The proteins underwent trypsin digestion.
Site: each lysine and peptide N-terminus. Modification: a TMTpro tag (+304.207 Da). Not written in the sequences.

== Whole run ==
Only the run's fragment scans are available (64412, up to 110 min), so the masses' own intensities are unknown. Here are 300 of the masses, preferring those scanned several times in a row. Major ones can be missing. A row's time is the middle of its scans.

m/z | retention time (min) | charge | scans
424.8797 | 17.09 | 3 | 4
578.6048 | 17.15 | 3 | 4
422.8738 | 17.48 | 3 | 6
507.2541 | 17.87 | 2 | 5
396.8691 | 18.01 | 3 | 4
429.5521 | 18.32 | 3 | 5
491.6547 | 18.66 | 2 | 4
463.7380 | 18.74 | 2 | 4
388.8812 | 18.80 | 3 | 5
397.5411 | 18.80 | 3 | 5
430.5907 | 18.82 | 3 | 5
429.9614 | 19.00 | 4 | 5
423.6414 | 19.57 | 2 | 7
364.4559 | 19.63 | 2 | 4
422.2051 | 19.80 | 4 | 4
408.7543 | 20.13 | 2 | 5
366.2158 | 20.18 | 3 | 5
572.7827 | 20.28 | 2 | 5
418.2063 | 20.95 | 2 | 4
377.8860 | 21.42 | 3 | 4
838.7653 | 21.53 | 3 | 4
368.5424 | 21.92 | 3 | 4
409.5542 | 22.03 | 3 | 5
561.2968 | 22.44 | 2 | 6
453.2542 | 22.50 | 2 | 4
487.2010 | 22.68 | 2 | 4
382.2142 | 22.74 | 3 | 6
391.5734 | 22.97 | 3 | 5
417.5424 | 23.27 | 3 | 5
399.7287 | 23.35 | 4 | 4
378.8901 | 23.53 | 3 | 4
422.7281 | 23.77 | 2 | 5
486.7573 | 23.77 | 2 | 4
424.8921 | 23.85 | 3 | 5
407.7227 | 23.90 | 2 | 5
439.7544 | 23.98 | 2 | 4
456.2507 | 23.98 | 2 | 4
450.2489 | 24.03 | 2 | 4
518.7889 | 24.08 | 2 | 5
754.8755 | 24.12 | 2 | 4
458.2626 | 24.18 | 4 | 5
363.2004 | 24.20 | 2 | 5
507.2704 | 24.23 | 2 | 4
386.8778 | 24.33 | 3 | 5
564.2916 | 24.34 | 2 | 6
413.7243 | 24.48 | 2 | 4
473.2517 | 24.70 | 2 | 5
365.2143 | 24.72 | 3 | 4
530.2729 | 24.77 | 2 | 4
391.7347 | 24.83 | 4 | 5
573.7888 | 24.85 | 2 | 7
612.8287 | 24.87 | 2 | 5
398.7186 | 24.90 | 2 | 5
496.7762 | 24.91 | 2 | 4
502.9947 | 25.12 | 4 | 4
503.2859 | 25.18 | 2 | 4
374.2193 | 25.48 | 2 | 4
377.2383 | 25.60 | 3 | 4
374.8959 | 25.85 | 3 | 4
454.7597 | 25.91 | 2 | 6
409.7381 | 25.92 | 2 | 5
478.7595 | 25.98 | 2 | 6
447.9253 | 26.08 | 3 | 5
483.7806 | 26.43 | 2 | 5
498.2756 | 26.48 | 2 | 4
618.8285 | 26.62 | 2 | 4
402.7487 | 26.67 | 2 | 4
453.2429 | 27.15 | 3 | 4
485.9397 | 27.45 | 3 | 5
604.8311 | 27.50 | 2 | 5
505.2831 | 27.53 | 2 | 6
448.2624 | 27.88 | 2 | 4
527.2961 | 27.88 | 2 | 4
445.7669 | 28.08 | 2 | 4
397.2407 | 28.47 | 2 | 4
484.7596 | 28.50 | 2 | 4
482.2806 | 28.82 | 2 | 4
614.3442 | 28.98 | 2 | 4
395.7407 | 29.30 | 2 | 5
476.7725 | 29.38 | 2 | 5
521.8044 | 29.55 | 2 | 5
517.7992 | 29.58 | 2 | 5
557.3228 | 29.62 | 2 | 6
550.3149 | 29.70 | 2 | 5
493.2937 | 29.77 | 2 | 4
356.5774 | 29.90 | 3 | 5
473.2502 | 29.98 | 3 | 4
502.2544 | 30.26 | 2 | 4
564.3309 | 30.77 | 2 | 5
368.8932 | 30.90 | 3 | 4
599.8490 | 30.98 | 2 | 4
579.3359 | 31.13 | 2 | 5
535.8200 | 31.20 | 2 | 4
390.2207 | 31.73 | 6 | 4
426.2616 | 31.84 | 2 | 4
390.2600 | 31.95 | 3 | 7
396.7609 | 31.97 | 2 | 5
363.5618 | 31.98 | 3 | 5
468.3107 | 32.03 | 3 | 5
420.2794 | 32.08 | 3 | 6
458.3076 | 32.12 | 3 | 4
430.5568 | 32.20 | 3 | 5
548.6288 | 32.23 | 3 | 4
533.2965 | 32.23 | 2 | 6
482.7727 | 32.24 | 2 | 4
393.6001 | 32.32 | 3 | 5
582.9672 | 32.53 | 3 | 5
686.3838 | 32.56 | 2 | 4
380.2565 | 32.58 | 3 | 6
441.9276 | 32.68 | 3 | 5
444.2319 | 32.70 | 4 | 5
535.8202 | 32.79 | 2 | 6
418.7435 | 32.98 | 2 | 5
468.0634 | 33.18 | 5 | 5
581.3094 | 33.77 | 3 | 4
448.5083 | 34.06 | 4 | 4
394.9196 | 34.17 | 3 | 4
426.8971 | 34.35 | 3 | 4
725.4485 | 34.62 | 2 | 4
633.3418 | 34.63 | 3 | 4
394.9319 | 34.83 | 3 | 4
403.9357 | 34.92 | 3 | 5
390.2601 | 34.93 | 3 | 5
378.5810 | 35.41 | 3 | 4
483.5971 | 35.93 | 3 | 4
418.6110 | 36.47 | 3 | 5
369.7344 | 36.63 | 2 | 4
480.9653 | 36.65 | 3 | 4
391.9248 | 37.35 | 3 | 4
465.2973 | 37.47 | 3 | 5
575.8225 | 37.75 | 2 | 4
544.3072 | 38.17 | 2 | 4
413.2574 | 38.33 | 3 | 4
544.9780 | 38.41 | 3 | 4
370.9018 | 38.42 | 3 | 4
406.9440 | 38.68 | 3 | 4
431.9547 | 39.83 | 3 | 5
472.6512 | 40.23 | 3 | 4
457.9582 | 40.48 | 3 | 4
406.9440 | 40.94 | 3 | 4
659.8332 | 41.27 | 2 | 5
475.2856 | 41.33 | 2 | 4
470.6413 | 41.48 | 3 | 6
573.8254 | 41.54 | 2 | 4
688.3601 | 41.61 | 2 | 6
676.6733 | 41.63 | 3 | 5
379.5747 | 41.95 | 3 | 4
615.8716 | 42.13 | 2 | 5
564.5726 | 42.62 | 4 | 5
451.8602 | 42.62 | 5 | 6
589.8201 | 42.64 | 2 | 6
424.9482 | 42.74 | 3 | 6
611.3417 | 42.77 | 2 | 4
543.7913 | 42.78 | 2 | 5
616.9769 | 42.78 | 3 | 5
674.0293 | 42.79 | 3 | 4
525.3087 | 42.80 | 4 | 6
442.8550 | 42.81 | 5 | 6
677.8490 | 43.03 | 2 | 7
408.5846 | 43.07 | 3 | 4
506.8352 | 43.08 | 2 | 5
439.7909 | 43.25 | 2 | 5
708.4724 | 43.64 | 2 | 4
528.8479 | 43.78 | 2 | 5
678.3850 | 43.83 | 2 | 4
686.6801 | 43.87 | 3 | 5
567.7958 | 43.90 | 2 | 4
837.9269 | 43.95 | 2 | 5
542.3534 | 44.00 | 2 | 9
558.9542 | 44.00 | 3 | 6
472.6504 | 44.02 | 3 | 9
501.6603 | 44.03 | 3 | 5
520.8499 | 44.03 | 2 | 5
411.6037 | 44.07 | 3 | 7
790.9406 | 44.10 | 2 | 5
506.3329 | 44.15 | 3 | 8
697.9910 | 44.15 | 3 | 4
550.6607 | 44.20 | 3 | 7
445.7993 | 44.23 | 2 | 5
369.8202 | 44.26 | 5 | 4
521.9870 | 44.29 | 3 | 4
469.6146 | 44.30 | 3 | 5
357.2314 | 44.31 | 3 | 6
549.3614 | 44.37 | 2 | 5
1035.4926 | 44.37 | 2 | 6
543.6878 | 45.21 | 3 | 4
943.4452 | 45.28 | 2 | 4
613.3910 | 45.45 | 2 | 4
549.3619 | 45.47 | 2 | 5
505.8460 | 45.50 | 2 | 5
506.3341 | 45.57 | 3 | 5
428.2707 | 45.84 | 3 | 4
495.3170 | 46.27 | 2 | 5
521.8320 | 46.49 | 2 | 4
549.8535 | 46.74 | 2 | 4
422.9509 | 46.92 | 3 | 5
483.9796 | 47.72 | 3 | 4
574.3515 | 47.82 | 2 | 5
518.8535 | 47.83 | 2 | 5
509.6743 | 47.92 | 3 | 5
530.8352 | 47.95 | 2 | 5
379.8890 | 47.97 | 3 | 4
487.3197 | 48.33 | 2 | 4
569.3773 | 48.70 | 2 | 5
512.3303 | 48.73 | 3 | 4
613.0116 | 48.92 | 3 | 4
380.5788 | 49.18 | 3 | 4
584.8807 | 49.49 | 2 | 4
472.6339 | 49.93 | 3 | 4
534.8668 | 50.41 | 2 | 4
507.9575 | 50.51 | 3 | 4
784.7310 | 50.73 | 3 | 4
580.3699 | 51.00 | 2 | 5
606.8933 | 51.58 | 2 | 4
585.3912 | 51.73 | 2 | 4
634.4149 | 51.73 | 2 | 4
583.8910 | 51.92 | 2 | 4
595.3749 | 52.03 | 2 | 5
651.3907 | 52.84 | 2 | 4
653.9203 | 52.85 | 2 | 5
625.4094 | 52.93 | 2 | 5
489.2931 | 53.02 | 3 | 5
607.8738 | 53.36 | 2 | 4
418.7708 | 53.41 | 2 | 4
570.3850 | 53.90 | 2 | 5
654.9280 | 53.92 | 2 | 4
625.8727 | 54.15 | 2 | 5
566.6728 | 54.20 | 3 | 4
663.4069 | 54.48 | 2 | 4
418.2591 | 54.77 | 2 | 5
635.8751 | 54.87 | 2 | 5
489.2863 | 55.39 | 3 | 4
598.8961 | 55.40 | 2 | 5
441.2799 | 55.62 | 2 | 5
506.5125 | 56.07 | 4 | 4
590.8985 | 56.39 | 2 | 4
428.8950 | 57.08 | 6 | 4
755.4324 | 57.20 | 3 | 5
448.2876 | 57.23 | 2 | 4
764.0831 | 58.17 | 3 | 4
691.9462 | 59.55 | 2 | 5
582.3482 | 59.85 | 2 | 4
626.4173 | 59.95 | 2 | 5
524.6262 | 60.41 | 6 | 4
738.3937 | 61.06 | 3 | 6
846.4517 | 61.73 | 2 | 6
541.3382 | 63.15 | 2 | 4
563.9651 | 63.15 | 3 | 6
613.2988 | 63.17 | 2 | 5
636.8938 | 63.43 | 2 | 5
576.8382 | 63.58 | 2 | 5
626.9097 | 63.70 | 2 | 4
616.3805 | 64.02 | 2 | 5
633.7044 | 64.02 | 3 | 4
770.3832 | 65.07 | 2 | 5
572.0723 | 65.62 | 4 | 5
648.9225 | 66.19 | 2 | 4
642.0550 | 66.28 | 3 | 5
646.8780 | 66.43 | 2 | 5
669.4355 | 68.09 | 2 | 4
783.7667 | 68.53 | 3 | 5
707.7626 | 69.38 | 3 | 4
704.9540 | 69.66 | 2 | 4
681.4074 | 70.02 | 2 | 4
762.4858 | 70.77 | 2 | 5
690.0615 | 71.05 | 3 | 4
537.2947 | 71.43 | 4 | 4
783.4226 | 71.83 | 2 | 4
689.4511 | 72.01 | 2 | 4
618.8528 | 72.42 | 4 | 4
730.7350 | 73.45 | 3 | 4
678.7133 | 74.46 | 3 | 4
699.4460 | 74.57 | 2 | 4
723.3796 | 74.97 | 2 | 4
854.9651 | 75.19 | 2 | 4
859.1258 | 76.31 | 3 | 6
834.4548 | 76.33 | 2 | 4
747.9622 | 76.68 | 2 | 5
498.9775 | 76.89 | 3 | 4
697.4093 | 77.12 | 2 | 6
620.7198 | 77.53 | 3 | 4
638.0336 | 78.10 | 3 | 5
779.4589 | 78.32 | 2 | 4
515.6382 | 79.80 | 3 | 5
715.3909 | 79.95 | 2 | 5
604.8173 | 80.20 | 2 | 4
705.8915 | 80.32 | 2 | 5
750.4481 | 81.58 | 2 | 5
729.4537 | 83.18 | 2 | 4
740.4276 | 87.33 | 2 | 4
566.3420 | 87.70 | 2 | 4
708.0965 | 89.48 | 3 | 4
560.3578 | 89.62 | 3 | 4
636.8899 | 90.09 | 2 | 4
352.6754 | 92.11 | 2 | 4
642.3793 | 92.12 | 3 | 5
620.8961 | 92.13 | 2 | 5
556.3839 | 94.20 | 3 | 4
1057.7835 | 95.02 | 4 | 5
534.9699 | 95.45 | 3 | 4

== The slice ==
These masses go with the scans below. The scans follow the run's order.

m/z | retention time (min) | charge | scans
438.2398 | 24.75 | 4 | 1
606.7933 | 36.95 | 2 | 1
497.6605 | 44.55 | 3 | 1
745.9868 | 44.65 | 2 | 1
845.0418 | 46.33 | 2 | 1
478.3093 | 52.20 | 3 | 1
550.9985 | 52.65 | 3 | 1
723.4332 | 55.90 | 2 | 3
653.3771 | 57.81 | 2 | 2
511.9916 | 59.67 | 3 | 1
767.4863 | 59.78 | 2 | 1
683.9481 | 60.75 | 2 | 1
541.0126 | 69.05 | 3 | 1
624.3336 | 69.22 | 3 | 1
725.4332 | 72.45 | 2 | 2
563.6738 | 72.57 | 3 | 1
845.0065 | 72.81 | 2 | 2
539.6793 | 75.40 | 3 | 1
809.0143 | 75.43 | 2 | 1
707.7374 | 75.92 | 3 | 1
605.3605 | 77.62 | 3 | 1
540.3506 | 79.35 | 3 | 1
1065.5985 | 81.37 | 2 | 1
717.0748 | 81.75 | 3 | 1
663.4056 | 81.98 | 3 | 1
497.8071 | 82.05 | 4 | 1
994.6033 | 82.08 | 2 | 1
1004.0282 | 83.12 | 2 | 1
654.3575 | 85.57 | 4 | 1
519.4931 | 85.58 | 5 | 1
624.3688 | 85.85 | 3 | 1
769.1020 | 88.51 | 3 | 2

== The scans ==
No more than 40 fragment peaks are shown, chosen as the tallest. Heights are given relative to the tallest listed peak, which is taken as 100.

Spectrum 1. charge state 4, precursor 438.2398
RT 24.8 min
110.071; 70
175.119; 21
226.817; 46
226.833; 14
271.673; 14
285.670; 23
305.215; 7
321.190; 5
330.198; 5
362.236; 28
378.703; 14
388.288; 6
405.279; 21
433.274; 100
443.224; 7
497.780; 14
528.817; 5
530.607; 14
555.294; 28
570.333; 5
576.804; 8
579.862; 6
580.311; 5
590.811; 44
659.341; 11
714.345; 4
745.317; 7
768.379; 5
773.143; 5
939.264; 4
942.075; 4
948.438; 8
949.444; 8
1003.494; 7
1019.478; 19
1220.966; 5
Peptide call: GAHADEQ(+0.98)KER
Estimated probability: 95%
Alternative assignments: -
Peak identities: {"110.071": "imm(H)", "175.119": "y1", "285.670": "b3(2+)", "305.215": "cleaved tag", "321.190": "b4(2+)", "362.236": "b1", "378.703": "b5(2+)", "405.279": "a2", "433.274": "b2", "443.224": "b6(2+)", "497.780": "y5(2+)", "555.294": "y6(2+)", "570.333": "b3", "590.811": "y7(2+)", "659.341": "y8(2+)"}

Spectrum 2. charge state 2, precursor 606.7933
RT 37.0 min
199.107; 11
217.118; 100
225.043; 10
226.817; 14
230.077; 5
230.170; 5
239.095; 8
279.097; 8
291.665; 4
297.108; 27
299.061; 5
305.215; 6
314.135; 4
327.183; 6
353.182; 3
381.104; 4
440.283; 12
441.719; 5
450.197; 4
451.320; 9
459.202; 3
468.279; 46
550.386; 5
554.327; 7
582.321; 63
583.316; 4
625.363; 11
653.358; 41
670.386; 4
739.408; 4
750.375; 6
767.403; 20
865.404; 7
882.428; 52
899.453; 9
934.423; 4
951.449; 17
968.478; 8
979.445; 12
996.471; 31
Peptide call: YNANDNPT
Estimated probability: 99%
Alternative assignments: -
Peak identities: {"199.107": "y2-18", "217.118": "y2", "230.077": "internal ND", "305.215": "cleaved tag", "314.135": "y3-17", "440.283": "a1", "468.279": "b1", "554.327": "a2", "582.321": "b2", "625.363": "a3", "653.358": "b3", "739.408": "a4", "750.375": "b4-17", "767.403": "b4", "865.404": "b5-17", "882.428": "b5", "968.478": "a6", "979.445": "b6-17", "996.471": "b6"}

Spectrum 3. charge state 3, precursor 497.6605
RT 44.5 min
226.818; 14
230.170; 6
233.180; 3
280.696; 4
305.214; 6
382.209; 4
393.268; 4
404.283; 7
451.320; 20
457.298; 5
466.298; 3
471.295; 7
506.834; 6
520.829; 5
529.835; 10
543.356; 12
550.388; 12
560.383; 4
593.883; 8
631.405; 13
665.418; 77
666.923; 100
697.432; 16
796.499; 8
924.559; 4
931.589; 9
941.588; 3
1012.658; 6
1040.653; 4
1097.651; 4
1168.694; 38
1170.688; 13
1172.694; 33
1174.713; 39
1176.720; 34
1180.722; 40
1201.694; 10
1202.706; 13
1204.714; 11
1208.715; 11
Peptide call: VRPGVQVK
Estimated probability: 98%
Alternative assignments: -
Peak identities: {"280.696": "b2(2+)", "305.214": "cleaved tag", "404.283": "b1", "451.320": "y1", "466.298": "y6(2+)", "471.295": "b6(2+)", "520.829": "b7(2+)", "543.356": "b2-17", "550.388": "y2", "560.383": "b2", "697.432": "b4-17", "796.499": "b5-17", "924.559": "b6-17", "931.589": "y6", "941.588": "b6", "1012.658": "a7", "1040.653": "b7"}

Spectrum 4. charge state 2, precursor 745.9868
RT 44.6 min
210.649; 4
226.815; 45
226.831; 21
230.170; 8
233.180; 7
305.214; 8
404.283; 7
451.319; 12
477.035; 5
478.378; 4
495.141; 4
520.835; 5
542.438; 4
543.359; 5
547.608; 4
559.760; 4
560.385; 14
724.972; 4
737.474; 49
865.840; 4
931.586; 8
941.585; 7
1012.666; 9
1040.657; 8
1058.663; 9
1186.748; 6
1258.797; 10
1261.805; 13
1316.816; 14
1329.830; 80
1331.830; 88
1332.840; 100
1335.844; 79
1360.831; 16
Same neutral mass as scan 3, at another charge and at about the same time. The peaks in common include scan 3's b1, b2, b6, b7, b7(2+), y1 and y6.
Peptide call: VRPGVQVK
Estimated probability: 90%
Alternative assignments: -
Peak identities: {"305.214": "cleaved tag", "404.283": "b1", "451.319": "y1", "520.835": "b7(2+)", "543.359": "b2-17", "560.385": "b2", "737.474": "parent-17(2+)", "931.586": "y6", "941.585": "b6", "1012.666": "a7", "1040.657": "b7"}

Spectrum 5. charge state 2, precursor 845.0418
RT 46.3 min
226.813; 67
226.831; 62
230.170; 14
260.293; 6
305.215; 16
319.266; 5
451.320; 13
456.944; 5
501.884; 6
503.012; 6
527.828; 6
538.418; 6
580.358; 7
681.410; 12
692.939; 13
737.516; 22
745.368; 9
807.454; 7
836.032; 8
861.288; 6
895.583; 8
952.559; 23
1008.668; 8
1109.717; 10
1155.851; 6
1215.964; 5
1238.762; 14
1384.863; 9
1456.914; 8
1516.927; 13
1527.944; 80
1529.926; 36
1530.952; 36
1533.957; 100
Peptide call: KGTLTEK
Estimated probability: 98%
Alternative assignments: -
Peak identities: {"305.215": "cleaved tag", "451.320": "y1", "580.358": "y2", "681.410": "y3", "737.516": "b1", "836.032": "parent-18(2+)", "895.583": "b3", "952.559": "y6", "1008.668": "b4", "1109.717": "b5", "1238.762": "b6"}

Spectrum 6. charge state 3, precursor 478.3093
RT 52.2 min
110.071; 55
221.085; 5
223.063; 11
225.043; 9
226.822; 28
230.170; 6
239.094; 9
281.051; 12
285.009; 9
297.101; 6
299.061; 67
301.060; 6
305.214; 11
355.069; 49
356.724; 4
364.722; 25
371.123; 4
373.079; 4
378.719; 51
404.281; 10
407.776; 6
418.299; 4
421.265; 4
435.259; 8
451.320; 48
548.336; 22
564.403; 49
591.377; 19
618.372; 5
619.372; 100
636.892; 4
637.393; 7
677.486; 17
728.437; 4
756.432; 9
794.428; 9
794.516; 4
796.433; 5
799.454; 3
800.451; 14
Peptide call: VSGAHLIK
Estimated probability: 99%
Alternative assignments: -
Peak identities: {"110.071": "imm(H)", "305.214": "cleaved tag", "378.719": "b5(2+)", "404.281": "b1", "407.776": "y4(2+)", "435.259": "b6(2+)", "451.320": "y1", "548.336": "b3", "564.403": "y2", "591.377": "a4", "619.372": "b4", "677.486": "y3", "728.437": "a5", "756.432": "b5"}

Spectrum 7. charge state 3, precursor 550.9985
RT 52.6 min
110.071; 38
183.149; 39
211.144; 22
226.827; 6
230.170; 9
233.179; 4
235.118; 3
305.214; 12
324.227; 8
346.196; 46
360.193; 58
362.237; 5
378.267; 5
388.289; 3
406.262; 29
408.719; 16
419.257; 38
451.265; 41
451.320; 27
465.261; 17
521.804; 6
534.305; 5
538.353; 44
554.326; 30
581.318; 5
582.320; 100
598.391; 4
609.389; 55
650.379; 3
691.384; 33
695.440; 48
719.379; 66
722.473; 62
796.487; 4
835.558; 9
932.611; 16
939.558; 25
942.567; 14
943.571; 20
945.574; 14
Peptide call: NYHPILASK
Estimated probability: 99%
Alternative assignments: -
Peak identities: {"110.071": "imm(H)", "183.149": "internal PI-28", "211.144": "internal PI", "235.118": "internal HP", "305.214": "cleaved tag", "324.227": "internal PIL", "360.193": "b3(2+)", "408.719": "b4(2+)", "419.257": "b1", "451.320": "y1", "465.261": "b5(2+)", "521.804": "b6(2+)", "538.353": "y2", "554.326": "a2", "582.320": "b2", "609.389": "y3", "691.384": "a3", "719.379": "b3", "722.473": "y4", "835.558": "y5", "932.611": "y6"}

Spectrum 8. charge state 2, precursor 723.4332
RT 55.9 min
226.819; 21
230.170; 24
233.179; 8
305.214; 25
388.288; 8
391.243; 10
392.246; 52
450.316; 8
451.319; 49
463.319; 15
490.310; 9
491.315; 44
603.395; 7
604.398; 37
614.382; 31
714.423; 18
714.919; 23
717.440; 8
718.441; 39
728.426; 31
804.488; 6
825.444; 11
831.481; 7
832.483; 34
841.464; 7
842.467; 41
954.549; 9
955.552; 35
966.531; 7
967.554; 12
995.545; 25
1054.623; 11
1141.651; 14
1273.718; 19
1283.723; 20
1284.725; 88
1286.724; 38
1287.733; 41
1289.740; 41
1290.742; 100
Peptide call: SVLNNYK
Estimated probability: 99%
Alternative assignments: -
Peak identities: {"305.214": "cleaved tag", "392.246": "b1", "451.319": "y1", "463.319": "a2", "491.315": "b2", "604.398": "b3", "614.382": "y2", "714.423": "parent-18(2+)", "714.919": "parent-17(2+)", "718.441": "b4", "728.426": "y3", "804.488": "a5", "825.444": "y4-17", "832.483": "b5", "842.467": "y4", "955.552": "y5", "967.554": "a6", "995.545": "b6", "1054.623": "y6"}

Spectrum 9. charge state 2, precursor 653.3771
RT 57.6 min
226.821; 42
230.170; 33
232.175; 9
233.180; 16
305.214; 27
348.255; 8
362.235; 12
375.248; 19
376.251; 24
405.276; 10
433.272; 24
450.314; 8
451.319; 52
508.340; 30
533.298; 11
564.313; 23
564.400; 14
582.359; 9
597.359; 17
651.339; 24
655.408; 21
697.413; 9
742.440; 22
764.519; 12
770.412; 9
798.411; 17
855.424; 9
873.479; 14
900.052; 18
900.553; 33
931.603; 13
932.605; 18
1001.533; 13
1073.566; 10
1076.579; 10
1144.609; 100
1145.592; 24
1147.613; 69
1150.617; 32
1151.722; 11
Peptide call: GAMSFGK
Estimated probability: 99%
Alternative assignments: -
Peak identities: {"305.214": "cleaved tag", "362.235": "b1", "405.276": "a2", "433.272": "b2", "451.319": "y1", "508.340": "y2", "564.313": "b3", "651.339": "b4", "655.408": "y3", "742.440": "y4", "770.412": "a5", "798.411": "b5", "873.479": "y5"}

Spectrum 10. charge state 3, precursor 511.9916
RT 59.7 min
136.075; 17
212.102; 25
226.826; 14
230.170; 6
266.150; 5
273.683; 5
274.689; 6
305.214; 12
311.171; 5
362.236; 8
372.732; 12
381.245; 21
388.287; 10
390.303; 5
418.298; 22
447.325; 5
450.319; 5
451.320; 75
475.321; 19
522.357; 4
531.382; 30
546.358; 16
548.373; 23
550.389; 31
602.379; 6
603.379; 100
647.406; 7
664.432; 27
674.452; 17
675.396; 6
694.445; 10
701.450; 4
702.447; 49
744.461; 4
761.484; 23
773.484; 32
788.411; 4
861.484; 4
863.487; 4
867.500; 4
Peptide call: GIAGVAPNVK
Estimated probability: 99%
Alternative assignments: -
Peak identities: {"212.102": "internal PN", "305.214": "cleaved tag", "311.171": "internal PNV", "362.236": "b1", "372.732": "y4-17(2+)", "381.245": "y4(2+)", "447.325": "a2", "451.320": "y1", "475.321": "b2", "546.358": "b3", "550.389": "y2", "603.379": "b4", "647.406": "y3-17", "664.432": "y3", "674.452": "a5", "702.447": "b5", "744.461": "y4-17", "761.484": "y4", "773.484": "b6"}

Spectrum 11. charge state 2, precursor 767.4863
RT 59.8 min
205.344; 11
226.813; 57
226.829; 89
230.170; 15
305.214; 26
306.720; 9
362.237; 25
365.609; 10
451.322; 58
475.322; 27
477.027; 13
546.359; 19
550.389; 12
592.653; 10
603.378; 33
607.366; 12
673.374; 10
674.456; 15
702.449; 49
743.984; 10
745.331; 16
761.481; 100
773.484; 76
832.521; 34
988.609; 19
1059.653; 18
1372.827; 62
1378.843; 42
Same neutral mass as scan 10, at another charge and at about the same time. Shared peaks include that scan's b2, b3, b4, b5, b6, y1, y2 and y4.
Peptide call: GIAGVAPNVK
Estimated probability: 99%
Alternative assignments: -
Peak identities: {"305.214": "cleaved tag", "362.237": "b1", "451.322": "y1", "475.322": "b2", "546.359": "b3", "550.389": "y2", "603.378": "b4", "674.456": "a5", "702.449": "b5", "761.481": "y4", "773.484": "b6", "832.521": "y5", "988.609": "y7", "1059.653": "y8"}

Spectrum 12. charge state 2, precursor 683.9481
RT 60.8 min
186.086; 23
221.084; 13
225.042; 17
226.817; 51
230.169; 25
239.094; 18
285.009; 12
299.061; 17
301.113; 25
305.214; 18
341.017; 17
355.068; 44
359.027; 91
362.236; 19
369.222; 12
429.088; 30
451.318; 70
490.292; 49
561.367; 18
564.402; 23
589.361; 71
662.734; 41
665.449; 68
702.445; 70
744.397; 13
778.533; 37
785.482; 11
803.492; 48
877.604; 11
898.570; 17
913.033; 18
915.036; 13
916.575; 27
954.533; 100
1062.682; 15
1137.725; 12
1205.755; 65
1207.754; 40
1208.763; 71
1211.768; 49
Peptide call: GQVITLK
Estimated probability: 45%
Alternative assignments: GQVITIK - 45%
The I/L forms fit the peaks equally well.
Peak identities, assuming the first: {"305.214": "cleaved tag", "362.236": "b1", "451.318": "y1", "490.292": "b2", "561.367": "a3", "564.402": "y2", "589.361": "b3", "665.449": "y3", "702.445": "b4", "778.533": "y4", "785.482": "b5-18", "803.492": "b5", "877.604": "y5", "898.570": "b6-18", "916.575": "b6"}

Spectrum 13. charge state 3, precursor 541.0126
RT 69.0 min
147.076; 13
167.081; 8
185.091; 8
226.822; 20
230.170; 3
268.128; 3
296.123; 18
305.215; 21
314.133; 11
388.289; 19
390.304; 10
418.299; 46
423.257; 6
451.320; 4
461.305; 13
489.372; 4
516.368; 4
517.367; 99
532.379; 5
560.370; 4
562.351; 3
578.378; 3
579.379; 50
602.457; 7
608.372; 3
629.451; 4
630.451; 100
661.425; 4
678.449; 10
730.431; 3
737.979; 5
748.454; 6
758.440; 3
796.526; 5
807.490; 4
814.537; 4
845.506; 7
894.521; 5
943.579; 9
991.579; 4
Peptide call: IVIPSEVKQ
Estimated probability: 99%
Alternative assignments: -
Peak identities: {"147.076": "y1", "167.081": "internal PS-18", "185.091": "internal PS", "296.123": "internal PSE-18", "305.215": "cleaved tag", "314.133": "internal PSE", "390.304": "a1", "418.299": "b1", "489.372": "a2", "517.367": "b2", "532.379": "internal VK", "562.351": "y2-17", "579.379": "y2", "602.457": "a3", "630.451": "b3", "661.425": "y3-17", "678.449": "y3", "737.979": "b8(2+)", "748.454": "internal SEVK", "796.526": "b5-18", "807.490": "y4", "814.537": "b5", "845.506": "internal PSEVK", "894.521": "y5", "943.579": "b6", "991.579": "y6"}

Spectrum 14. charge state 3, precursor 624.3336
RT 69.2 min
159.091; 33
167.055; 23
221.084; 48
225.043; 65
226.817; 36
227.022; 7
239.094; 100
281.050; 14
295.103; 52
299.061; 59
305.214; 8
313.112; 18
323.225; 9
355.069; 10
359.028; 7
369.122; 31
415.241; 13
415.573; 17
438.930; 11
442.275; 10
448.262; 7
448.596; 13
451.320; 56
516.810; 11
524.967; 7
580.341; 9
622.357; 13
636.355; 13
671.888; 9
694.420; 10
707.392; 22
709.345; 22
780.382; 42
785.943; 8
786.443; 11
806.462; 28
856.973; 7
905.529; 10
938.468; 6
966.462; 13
Peptide call: AW(+31.99)DAWVVAGHAPVR
Estimated probability: 85%
Alternative assignments: -
Peak identities: {"159.091": "imm(W)", "305.214": "cleaved tag", "442.275": "y4", "636.355": "y6", "707.392": "y7", "709.345": "b3", "780.382": "b4", "806.462": "y8", "905.529": "y9", "938.468": "a5", "966.462": "b5"}

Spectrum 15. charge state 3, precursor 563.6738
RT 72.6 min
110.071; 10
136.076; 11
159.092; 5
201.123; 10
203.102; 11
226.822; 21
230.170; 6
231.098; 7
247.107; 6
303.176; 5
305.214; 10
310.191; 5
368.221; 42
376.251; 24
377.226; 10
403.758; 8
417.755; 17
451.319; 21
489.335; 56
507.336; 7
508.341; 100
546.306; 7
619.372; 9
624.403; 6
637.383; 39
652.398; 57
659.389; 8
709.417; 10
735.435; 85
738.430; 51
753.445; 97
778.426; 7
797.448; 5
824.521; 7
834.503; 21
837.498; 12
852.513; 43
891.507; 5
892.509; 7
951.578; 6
Peptide call: ALYTVVTEGK
Estimated probability: 99%
Alternative assignments: -
Peak identities: {"136.076": "imm(Y)", "201.123": "internal TV", "203.102": "internal TE-28", "231.098": "internal TE", "305.214": "cleaved tag", "310.191": "y3-18(2+)", "376.251": "b1", "451.319": "y1", "489.335": "b2", "508.341": "y2", "619.372": "y3-18", "624.403": "a3", "637.383": "y3", "652.398": "b3", "735.435": "b4-18", "738.430": "y4", "753.445": "b4", "824.521": "a5", "834.503": "b5-18", "837.498": "y5", "852.513": "b5", "951.578": "b6"}

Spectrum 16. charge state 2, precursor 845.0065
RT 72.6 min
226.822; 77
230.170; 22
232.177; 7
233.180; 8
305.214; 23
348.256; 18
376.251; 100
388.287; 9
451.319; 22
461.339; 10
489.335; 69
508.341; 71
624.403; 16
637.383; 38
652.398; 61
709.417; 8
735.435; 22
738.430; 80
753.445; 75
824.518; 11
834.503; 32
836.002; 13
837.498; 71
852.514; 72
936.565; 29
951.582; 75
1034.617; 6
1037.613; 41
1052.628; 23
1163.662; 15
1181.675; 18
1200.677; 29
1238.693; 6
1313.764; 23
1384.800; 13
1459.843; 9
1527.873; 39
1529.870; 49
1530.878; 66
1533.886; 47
Same neutral mass as scan 15, in a different charge state and at about the same time. Recurring here: scan 15's b4, b5, b6, y1, y2, y3, y4 and y5.
Peptide call: ALYTVVTEGK
Estimated probability: 99%
Alternative assignments: -
Peak identities: {"305.214": "cleaved tag", "348.256": "a1", "376.251": "b1", "451.319": "y1", "461.339": "a2", "489.335": "b2", "508.341": "y2", "624.403": "a3", "637.383": "y3", "652.398": "b3", "735.435": "b4-18", "738.430": "y4", "753.445": "b4", "824.518": "a5", "834.503": "b5-18", "836.002": "parent-18(2+)", "837.498": "y5", "852.514": "b5", "936.565": "y6", "951.582": "b6", "1034.617": "b7-18", "1037.613": "y7", "1052.628": "b7", "1163.662": "b8-18", "1181.675": "b8", "1200.677": "y8", "1238.693": "b9", "1313.764": "y9"}

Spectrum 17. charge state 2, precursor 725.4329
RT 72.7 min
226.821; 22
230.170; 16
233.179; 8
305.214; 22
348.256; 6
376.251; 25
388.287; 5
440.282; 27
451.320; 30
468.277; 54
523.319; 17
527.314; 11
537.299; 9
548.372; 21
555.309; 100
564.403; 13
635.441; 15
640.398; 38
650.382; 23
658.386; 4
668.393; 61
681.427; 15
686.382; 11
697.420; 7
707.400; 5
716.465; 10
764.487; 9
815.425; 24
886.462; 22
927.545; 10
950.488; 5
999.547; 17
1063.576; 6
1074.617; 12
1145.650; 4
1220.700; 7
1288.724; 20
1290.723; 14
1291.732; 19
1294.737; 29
Peptide call: AFYEALK
Estimated probability: 99%
Alternative assignments: -
Peak identities: {"305.214": "cleaved tag", "348.256": "a1", "376.251": "b1", "451.320": "y1", "523.319": "b2", "564.403": "y2", "635.441": "y3", "658.386": "a3", "686.382": "b3", "764.487": "y4", "815.425": "b4", "886.462": "b5", "927.545": "y5", "999.547": "b6", "1074.617": "y6"}

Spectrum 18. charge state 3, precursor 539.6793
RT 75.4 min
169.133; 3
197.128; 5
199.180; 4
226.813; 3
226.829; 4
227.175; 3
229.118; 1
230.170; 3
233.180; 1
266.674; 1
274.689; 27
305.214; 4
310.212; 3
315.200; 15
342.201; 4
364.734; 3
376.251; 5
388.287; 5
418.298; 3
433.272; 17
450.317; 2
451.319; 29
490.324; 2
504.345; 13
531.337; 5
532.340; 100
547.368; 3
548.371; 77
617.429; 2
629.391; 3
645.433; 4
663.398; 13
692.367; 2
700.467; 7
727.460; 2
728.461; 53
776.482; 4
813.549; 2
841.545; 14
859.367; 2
Peptide call: AGVPVLIDPK
Estimated probability: 99%
Alternative assignments: -
Peak identities: {"169.133": "internal VP-28", "197.128": "internal VP", "199.180": "internal LI-28", "227.175": "internal LI", "229.118": "internal ID", "274.689": "y2(2+)", "305.214": "cleaved tag", "310.212": "internal PVL", "342.201": "internal LID", "376.251": "b1", "433.272": "b2", "451.319": "y1", "504.345": "a3", "532.340": "b3", "548.371": "y2", "629.391": "b4", "663.398": "y3", "700.467": "a5", "728.461": "b5", "776.482": "y4", "813.549": "a6", "841.545": "b6"}

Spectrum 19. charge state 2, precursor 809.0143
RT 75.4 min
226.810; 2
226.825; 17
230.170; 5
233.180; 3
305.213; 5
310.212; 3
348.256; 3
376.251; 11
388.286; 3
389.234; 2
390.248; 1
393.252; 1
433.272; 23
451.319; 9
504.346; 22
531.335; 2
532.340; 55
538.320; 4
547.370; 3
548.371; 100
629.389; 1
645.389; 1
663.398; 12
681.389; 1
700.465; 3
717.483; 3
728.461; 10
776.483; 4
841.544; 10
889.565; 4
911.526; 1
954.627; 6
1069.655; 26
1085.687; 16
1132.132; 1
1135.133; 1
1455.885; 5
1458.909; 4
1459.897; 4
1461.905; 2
The same neutral mass as scan 18, in a different charge state and at about the same time. The peaks in common include that scan's b3, b4, b5, b6, y1, y2, y3 and y4.
Peptide call: AGVPVLIDPK
Estimated probability: 99%
Alternative assignments: -
Peak identities: {"305.213": "cleaved tag", "310.212": "internal PVL", "348.256": "a1", "376.251": "b1", "433.272": "b2", "451.319": "y1", "504.346": "a3", "532.340": "b3", "538.320": "internal PVLID", "548.371": "y2", "629.389": "b4", "645.389": "y3-18", "663.398": "y3", "700.465": "a5", "728.461": "b5", "776.483": "y4", "841.544": "b6", "889.565": "y5", "954.627": "b7", "1069.655": "b8", "1085.687": "y7"}

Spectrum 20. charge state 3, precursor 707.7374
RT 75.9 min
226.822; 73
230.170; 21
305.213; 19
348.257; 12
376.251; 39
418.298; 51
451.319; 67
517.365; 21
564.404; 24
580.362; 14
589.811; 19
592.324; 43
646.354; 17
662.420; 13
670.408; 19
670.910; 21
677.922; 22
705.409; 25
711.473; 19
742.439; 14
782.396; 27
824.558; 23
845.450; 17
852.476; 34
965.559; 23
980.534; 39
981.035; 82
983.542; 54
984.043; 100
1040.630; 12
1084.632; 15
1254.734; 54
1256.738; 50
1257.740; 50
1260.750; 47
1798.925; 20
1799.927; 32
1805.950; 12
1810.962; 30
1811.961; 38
Peptide call: AYNEVRPFFIEK
Estimated probability: 90%
Alternative assignments: -
Peak identities: {"305.213": "cleaved tag", "348.257": "a1", "376.251": "b1", "451.319": "y1", "580.362": "y2", "670.408": "y8(2+)", "670.910": "y8(2+) 13C", "782.396": "b4", "1084.632": "y6"}
Probable second peptide in the scan: ATDLFLK, 2+, precursor 708.44. Ions: y2 564.404, b3 592.324, b4 705.409, y3 711.473, y4 824.558, b5 852.476, b6 965.559, y6 1040.630

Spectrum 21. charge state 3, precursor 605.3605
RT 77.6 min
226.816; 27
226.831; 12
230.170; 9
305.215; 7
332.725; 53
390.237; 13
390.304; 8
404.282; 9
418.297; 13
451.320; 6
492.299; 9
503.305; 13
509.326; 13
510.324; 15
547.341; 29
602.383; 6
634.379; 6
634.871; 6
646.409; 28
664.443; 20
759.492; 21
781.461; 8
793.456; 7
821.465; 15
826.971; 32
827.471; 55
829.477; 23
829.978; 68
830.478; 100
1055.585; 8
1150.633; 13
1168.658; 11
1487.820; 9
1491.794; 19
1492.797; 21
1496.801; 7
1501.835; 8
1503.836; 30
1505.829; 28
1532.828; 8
Peptide call: LEVLFEDGKR
Estimated probability: 99%
Alternative assignments: -
Peak identities: {"305.215": "cleaved tag", "332.725": "y3(2+)", "390.237": "y4(2+)", "390.304": "a1", "418.297": "b1", "547.341": "b2", "646.409": "b3", "664.443": "y3", "759.492": "b4", "1055.585": "y6", "1150.633": "b7", "1168.658": "y7"}

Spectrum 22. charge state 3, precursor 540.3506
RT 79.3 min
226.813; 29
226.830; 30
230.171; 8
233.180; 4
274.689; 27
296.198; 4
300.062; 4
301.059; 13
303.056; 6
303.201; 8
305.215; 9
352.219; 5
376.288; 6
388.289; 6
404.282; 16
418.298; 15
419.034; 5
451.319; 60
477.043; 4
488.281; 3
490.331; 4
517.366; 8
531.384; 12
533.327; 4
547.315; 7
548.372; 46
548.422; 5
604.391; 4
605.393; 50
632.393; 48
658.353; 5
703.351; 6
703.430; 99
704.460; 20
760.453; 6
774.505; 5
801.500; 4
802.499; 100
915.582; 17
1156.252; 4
Peptide call: VIDAVIVGPK
Estimated probability: 99%
Alternative assignments: -
Peak identities: {"274.689": "y2(2+)", "303.201": "y3(2+)", "305.215": "cleaved tag", "376.288": "a1", "404.282": "b1", "451.319": "y1", "517.366": "b2", "548.372": "y2", "605.393": "y3", "632.393": "b3", "703.430": "b4", "704.460": "y4", "774.505": "a5", "802.499": "b5", "915.582": "b6"}

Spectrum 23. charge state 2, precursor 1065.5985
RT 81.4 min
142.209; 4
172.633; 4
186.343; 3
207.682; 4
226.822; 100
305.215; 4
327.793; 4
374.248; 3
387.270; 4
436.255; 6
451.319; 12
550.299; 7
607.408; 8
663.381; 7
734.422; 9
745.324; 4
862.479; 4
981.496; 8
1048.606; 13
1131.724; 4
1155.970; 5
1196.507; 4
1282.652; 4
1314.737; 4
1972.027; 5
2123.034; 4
Peptide call: MNIAGASFANIEGVK
Estimated probability: 99%
Alternative assignments: -
Peak identities: {"305.215": "cleaved tag", "436.255": "b1", "451.319": "y1", "550.299": "b2", "607.408": "y3", "663.381": "b3", "734.422": "b4", "862.479": "b6"}

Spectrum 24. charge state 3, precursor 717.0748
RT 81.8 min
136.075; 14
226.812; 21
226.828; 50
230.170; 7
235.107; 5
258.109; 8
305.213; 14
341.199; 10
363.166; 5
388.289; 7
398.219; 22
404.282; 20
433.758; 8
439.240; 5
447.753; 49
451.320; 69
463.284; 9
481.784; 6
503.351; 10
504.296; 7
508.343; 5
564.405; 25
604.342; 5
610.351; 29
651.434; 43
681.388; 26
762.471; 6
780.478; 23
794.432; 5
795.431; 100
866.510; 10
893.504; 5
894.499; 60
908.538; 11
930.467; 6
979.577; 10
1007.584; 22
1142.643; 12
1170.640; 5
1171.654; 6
Peptide call: SAFANVIYAQESLK
Estimated probability: 99%
Alternative assignments: -
Peak identities: {"136.075": "imm(Y)", "235.107": "internal YA", "258.109": "internal QE", "305.213": "cleaved tag", "363.166": "internal YAQ", "451.320": "y1", "463.284": "b2", "564.405": "y2", "610.351": "b3", "651.434": "y3", "681.388": "b4", "762.471": "y4-18", "780.478": "y4", "795.431": "b5", "866.510": "a6", "894.499": "b6", "908.538": "y5", "979.577": "y6", "1007.584": "b7", "1142.643": "y7", "1170.640": "b8"}

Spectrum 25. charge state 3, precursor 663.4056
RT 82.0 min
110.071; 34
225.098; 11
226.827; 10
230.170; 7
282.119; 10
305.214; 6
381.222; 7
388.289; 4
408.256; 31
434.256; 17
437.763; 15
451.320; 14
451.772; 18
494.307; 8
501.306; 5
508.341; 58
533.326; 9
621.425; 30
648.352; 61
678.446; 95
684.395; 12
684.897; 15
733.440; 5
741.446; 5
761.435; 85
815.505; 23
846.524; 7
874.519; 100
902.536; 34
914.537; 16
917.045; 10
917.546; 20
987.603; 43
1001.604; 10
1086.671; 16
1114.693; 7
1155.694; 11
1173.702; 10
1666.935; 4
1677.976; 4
Peptide call: EVDLLLVSHGLGK
Estimated probability: 99%
Alternative assignments: -
Peak identities: {"110.071": "imm(H)", "225.098": "internal SH", "282.119": "internal SHG", "305.214": "cleaved tag", "408.256": "y5(2+)", "434.256": "b1", "451.320": "y1", "451.772": "y6(2+)", "501.306": "y7(2+)", "508.341": "y2", "533.326": "b2", "621.425": "y3", "648.352": "b3", "678.446": "y4", "684.395": "b10(2+)", "684.897": "b10(2+) 13C", "733.440": "a4", "761.435": "b4", "815.505": "y5", "846.524": "a5", "874.519": "b5", "902.536": "y6", "987.603": "b6", "1001.604": "y7", "1086.671": "b7", "1114.693": "y8", "1155.694": "b8-18", "1173.702": "b8"}

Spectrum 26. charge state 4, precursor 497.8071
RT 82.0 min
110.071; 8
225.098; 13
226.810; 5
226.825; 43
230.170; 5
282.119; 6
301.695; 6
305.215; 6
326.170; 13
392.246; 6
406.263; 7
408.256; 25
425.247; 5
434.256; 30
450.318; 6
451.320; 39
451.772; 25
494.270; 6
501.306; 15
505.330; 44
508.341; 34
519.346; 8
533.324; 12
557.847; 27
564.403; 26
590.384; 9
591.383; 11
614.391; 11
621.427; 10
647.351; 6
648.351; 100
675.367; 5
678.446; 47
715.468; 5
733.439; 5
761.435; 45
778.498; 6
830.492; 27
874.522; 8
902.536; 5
Same neutral mass as scan 25, in a different charge state and at about the same time. Recurring here: scan 25's y1, y2, y3, y4, y5(2+), y6, y6(2+) and y7(2+).
Peptide call: EVDLLLVSHGLGK
Estimated probability: 99%
Alternative assignments: -
Peak identities: {"110.071": "imm(H)", "225.098": "internal SH", "282.119": "internal SHG", "305.215": "cleaved tag", "406.263": "a1", "408.256": "y5(2+)", "434.256": "b1", "451.320": "y1", "451.772": "y6(2+)", "501.306": "y7(2+)", "505.330": "a2", "508.341": "y2", "533.324": "b2", "557.847": "y8(2+)", "614.391": "y9(2+)", "621.427": "y3", "648.351": "b3", "678.446": "y4", "733.439": "a4", "761.435": "b4", "874.522": "b5", "902.536": "y6"}

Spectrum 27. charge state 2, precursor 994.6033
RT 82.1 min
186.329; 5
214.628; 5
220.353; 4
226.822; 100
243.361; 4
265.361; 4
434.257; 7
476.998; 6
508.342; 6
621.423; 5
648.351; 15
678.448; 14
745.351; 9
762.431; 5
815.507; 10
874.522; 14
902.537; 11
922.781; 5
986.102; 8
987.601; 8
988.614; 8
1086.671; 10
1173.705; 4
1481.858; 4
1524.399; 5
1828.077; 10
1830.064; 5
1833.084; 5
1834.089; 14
Same neutral mass as scan 25, in a different charge state and at about the same time. The peaks in common include that scan's b6, b7, b8, y2, y3, y4, y5 and y6.
Peptide call: EVDLLLVSHGLGK
Estimated probability: 99%
Alternative assignments: -
Peak identities: {"434.257": "b1", "508.342": "y2", "621.423": "y3", "648.351": "b3", "678.448": "y4", "815.507": "y5", "874.522": "b5", "902.537": "y6", "986.102": "parent-17(2+)", "987.601": "b6", "1086.671": "b7", "1173.705": "b8"}

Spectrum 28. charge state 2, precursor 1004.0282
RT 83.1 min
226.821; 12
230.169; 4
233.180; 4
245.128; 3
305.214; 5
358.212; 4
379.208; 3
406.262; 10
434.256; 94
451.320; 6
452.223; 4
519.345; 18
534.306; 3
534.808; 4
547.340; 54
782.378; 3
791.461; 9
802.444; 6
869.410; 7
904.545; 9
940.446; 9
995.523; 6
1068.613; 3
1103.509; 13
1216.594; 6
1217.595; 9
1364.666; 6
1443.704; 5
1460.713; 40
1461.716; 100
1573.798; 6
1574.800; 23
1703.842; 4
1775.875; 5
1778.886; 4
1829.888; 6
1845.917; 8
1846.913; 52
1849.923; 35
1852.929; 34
Peptide call: EIPFLYASSAATYGGR
Estimated probability: 99%
Alternative assignments: -
Peak identities: {"245.128": "internal PF", "305.214": "cleaved tag", "358.212": "internal IPF", "406.262": "a1", "434.256": "b1", "452.223": "y4", "519.345": "a2", "547.340": "b2", "782.378": "y8", "791.461": "b4", "869.410": "y9", "904.545": "b5", "940.446": "y10", "995.523": "parent-17(2+)", "1103.509": "y11", "1216.594": "y12", "1217.595": "y12 13C", "1460.713": "y14", "1573.798": "y15"}

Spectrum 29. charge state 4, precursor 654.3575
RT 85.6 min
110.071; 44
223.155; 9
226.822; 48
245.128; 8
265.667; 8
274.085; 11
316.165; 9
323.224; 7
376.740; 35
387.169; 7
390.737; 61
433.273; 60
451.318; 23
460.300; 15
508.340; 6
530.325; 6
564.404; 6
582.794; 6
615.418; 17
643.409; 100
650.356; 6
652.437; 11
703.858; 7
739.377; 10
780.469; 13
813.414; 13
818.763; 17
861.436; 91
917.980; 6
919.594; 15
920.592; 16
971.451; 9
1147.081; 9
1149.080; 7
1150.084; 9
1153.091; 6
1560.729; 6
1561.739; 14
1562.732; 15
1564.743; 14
Peptide call: QPLHIPFAIELYDNEGK with a sodium ion in place of a proton (+21.982 Da) (unlocalised)
Estimated probability: 90%
Alternative assignments: -
Peak identities: {"110.071": "imm(H)", "245.128": "internal PF", "316.165": "internal PFA", "390.737": "b4(2+)", "433.273": "b1", "451.318": "y1", "508.340": "y2", "530.325": "b2", "582.794": "y7(2+)", "615.418": "a3", "643.409": "b3", "703.858": "y9(2+)", "739.377": "y10(2+)", "780.469": "b4", "861.436": "y12(2+)", "917.980": "y13(2+)"}

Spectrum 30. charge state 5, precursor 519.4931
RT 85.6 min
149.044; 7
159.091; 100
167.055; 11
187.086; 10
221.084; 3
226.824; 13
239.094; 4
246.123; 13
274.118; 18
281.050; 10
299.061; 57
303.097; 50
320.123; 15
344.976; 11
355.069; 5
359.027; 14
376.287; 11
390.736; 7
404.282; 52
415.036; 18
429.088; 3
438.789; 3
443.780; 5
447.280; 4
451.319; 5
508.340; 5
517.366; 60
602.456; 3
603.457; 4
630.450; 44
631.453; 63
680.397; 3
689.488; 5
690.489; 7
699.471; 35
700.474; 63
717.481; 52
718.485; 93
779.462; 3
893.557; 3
Peptide call: QPLHIPFAIELYDNEGK with an M+1 precursor
Estimated probability: 40%
Alternative assignments: -
Peak identities: {"390.736": "b4(2+)", "447.280": "b5(2+)", "451.319": "y1", "508.340": "y2", "893.557": "b5"}

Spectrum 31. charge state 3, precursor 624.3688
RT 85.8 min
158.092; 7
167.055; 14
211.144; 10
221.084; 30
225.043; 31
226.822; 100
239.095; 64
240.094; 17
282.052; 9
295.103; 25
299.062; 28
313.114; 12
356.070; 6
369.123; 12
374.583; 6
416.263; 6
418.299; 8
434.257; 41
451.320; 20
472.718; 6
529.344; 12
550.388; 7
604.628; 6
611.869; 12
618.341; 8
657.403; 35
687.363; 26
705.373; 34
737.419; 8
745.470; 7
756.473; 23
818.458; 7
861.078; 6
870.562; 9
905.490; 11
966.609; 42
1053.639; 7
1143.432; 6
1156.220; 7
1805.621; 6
Peptide call: Q(+0.98)PSSLSPLVQLAGIR
Estimated probability: 99%
Alternative assignments: -
Peak identities: {"158.092": "y1-17", "416.263": "y4", "434.257": "b1", "529.344": "y5", "618.341": "b3", "657.403": "y6", "687.363": "b4-18", "705.373": "b4", "756.473": "y7", "818.458": "b5", "905.490": "b6", "966.609": "y9", "1053.639": "y10"}

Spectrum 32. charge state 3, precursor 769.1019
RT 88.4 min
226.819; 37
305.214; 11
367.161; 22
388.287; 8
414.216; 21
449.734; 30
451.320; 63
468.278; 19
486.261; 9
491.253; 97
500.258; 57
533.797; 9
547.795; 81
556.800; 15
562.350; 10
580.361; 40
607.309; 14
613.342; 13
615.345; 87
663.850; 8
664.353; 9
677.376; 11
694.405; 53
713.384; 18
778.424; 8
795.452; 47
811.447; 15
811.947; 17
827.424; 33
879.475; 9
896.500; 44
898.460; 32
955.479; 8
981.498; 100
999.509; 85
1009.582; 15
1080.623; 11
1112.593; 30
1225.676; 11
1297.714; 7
Peptide call: YFPDATILALTTNEK
Estimated probability: 99%
Alternative assignments: -
Peak identities: {"305.214": "cleaved tag", "451.320": "y1", "468.278": "b1", "562.350": "y2-18", "580.361": "y2", "613.342": "y14(3+)", "615.345": "b2", "677.376": "y3-17", "694.405": "y3", "778.424": "y4-17", "795.452": "y4", "827.424": "b4", "879.475": "y5-17", "896.500": "y5", "898.460": "b5", "981.498": "b6-18", "999.509": "b6", "1009.582": "y6", "1080.623": "y7", "1112.593": "b7", "1225.676": "b8"}

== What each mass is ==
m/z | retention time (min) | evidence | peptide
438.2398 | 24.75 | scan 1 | GAHADEQ(+0.98)KER
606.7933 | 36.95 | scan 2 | YNANDNPT
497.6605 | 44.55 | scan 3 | VRPGVQVK
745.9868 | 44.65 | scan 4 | VRPGVQVK
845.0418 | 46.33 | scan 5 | KGTLTEK
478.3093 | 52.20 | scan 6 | VSGAHLIK
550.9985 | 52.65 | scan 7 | NYHPILASK
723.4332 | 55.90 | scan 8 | SVLNNYK
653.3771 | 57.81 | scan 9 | GAMSFGK
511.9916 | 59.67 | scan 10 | GIAGVAPNVK
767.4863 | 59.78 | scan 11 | GIAGVAPNVK
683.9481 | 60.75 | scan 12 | GQVITLK (I or L uncertain)
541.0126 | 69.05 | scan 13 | IVIPSEVKQ
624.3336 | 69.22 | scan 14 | AW(+31.99)DAWVVAGHAPVR
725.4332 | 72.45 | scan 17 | AFYEALK
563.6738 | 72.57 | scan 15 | ALYTVVTEGK
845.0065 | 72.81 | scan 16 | ALYTVVTEGK
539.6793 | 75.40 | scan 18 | AGVPVLIDPK
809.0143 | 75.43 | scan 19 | AGVPVLIDPK
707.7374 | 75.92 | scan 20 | AYNEVRPFFIEK
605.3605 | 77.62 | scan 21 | LEVLFEDGKR
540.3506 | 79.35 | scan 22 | VIDAVIVGPK
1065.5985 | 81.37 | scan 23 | MNIAGASFANIEGVK
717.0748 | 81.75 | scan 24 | SAFANVIYAQESLK
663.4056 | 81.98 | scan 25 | EVDLLLVSHGLGK
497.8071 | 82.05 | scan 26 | EVDLLLVSHGLGK
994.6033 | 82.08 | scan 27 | EVDLLLVSHGLGK
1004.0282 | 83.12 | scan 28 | EIPFLYASSAATYGGR
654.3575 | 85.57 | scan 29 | QPLHIPFAIELYDNEGK with a sodium ion in place of a proton (+21.982 Da) (unlocalised)
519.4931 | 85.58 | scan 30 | QPLHIPFAIELYDNEGK with an M+1 precursor (only a guess)
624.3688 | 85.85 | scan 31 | Q(+0.98)PSSLSPLVQLAGIR
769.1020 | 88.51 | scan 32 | YFPDATILALTTNEK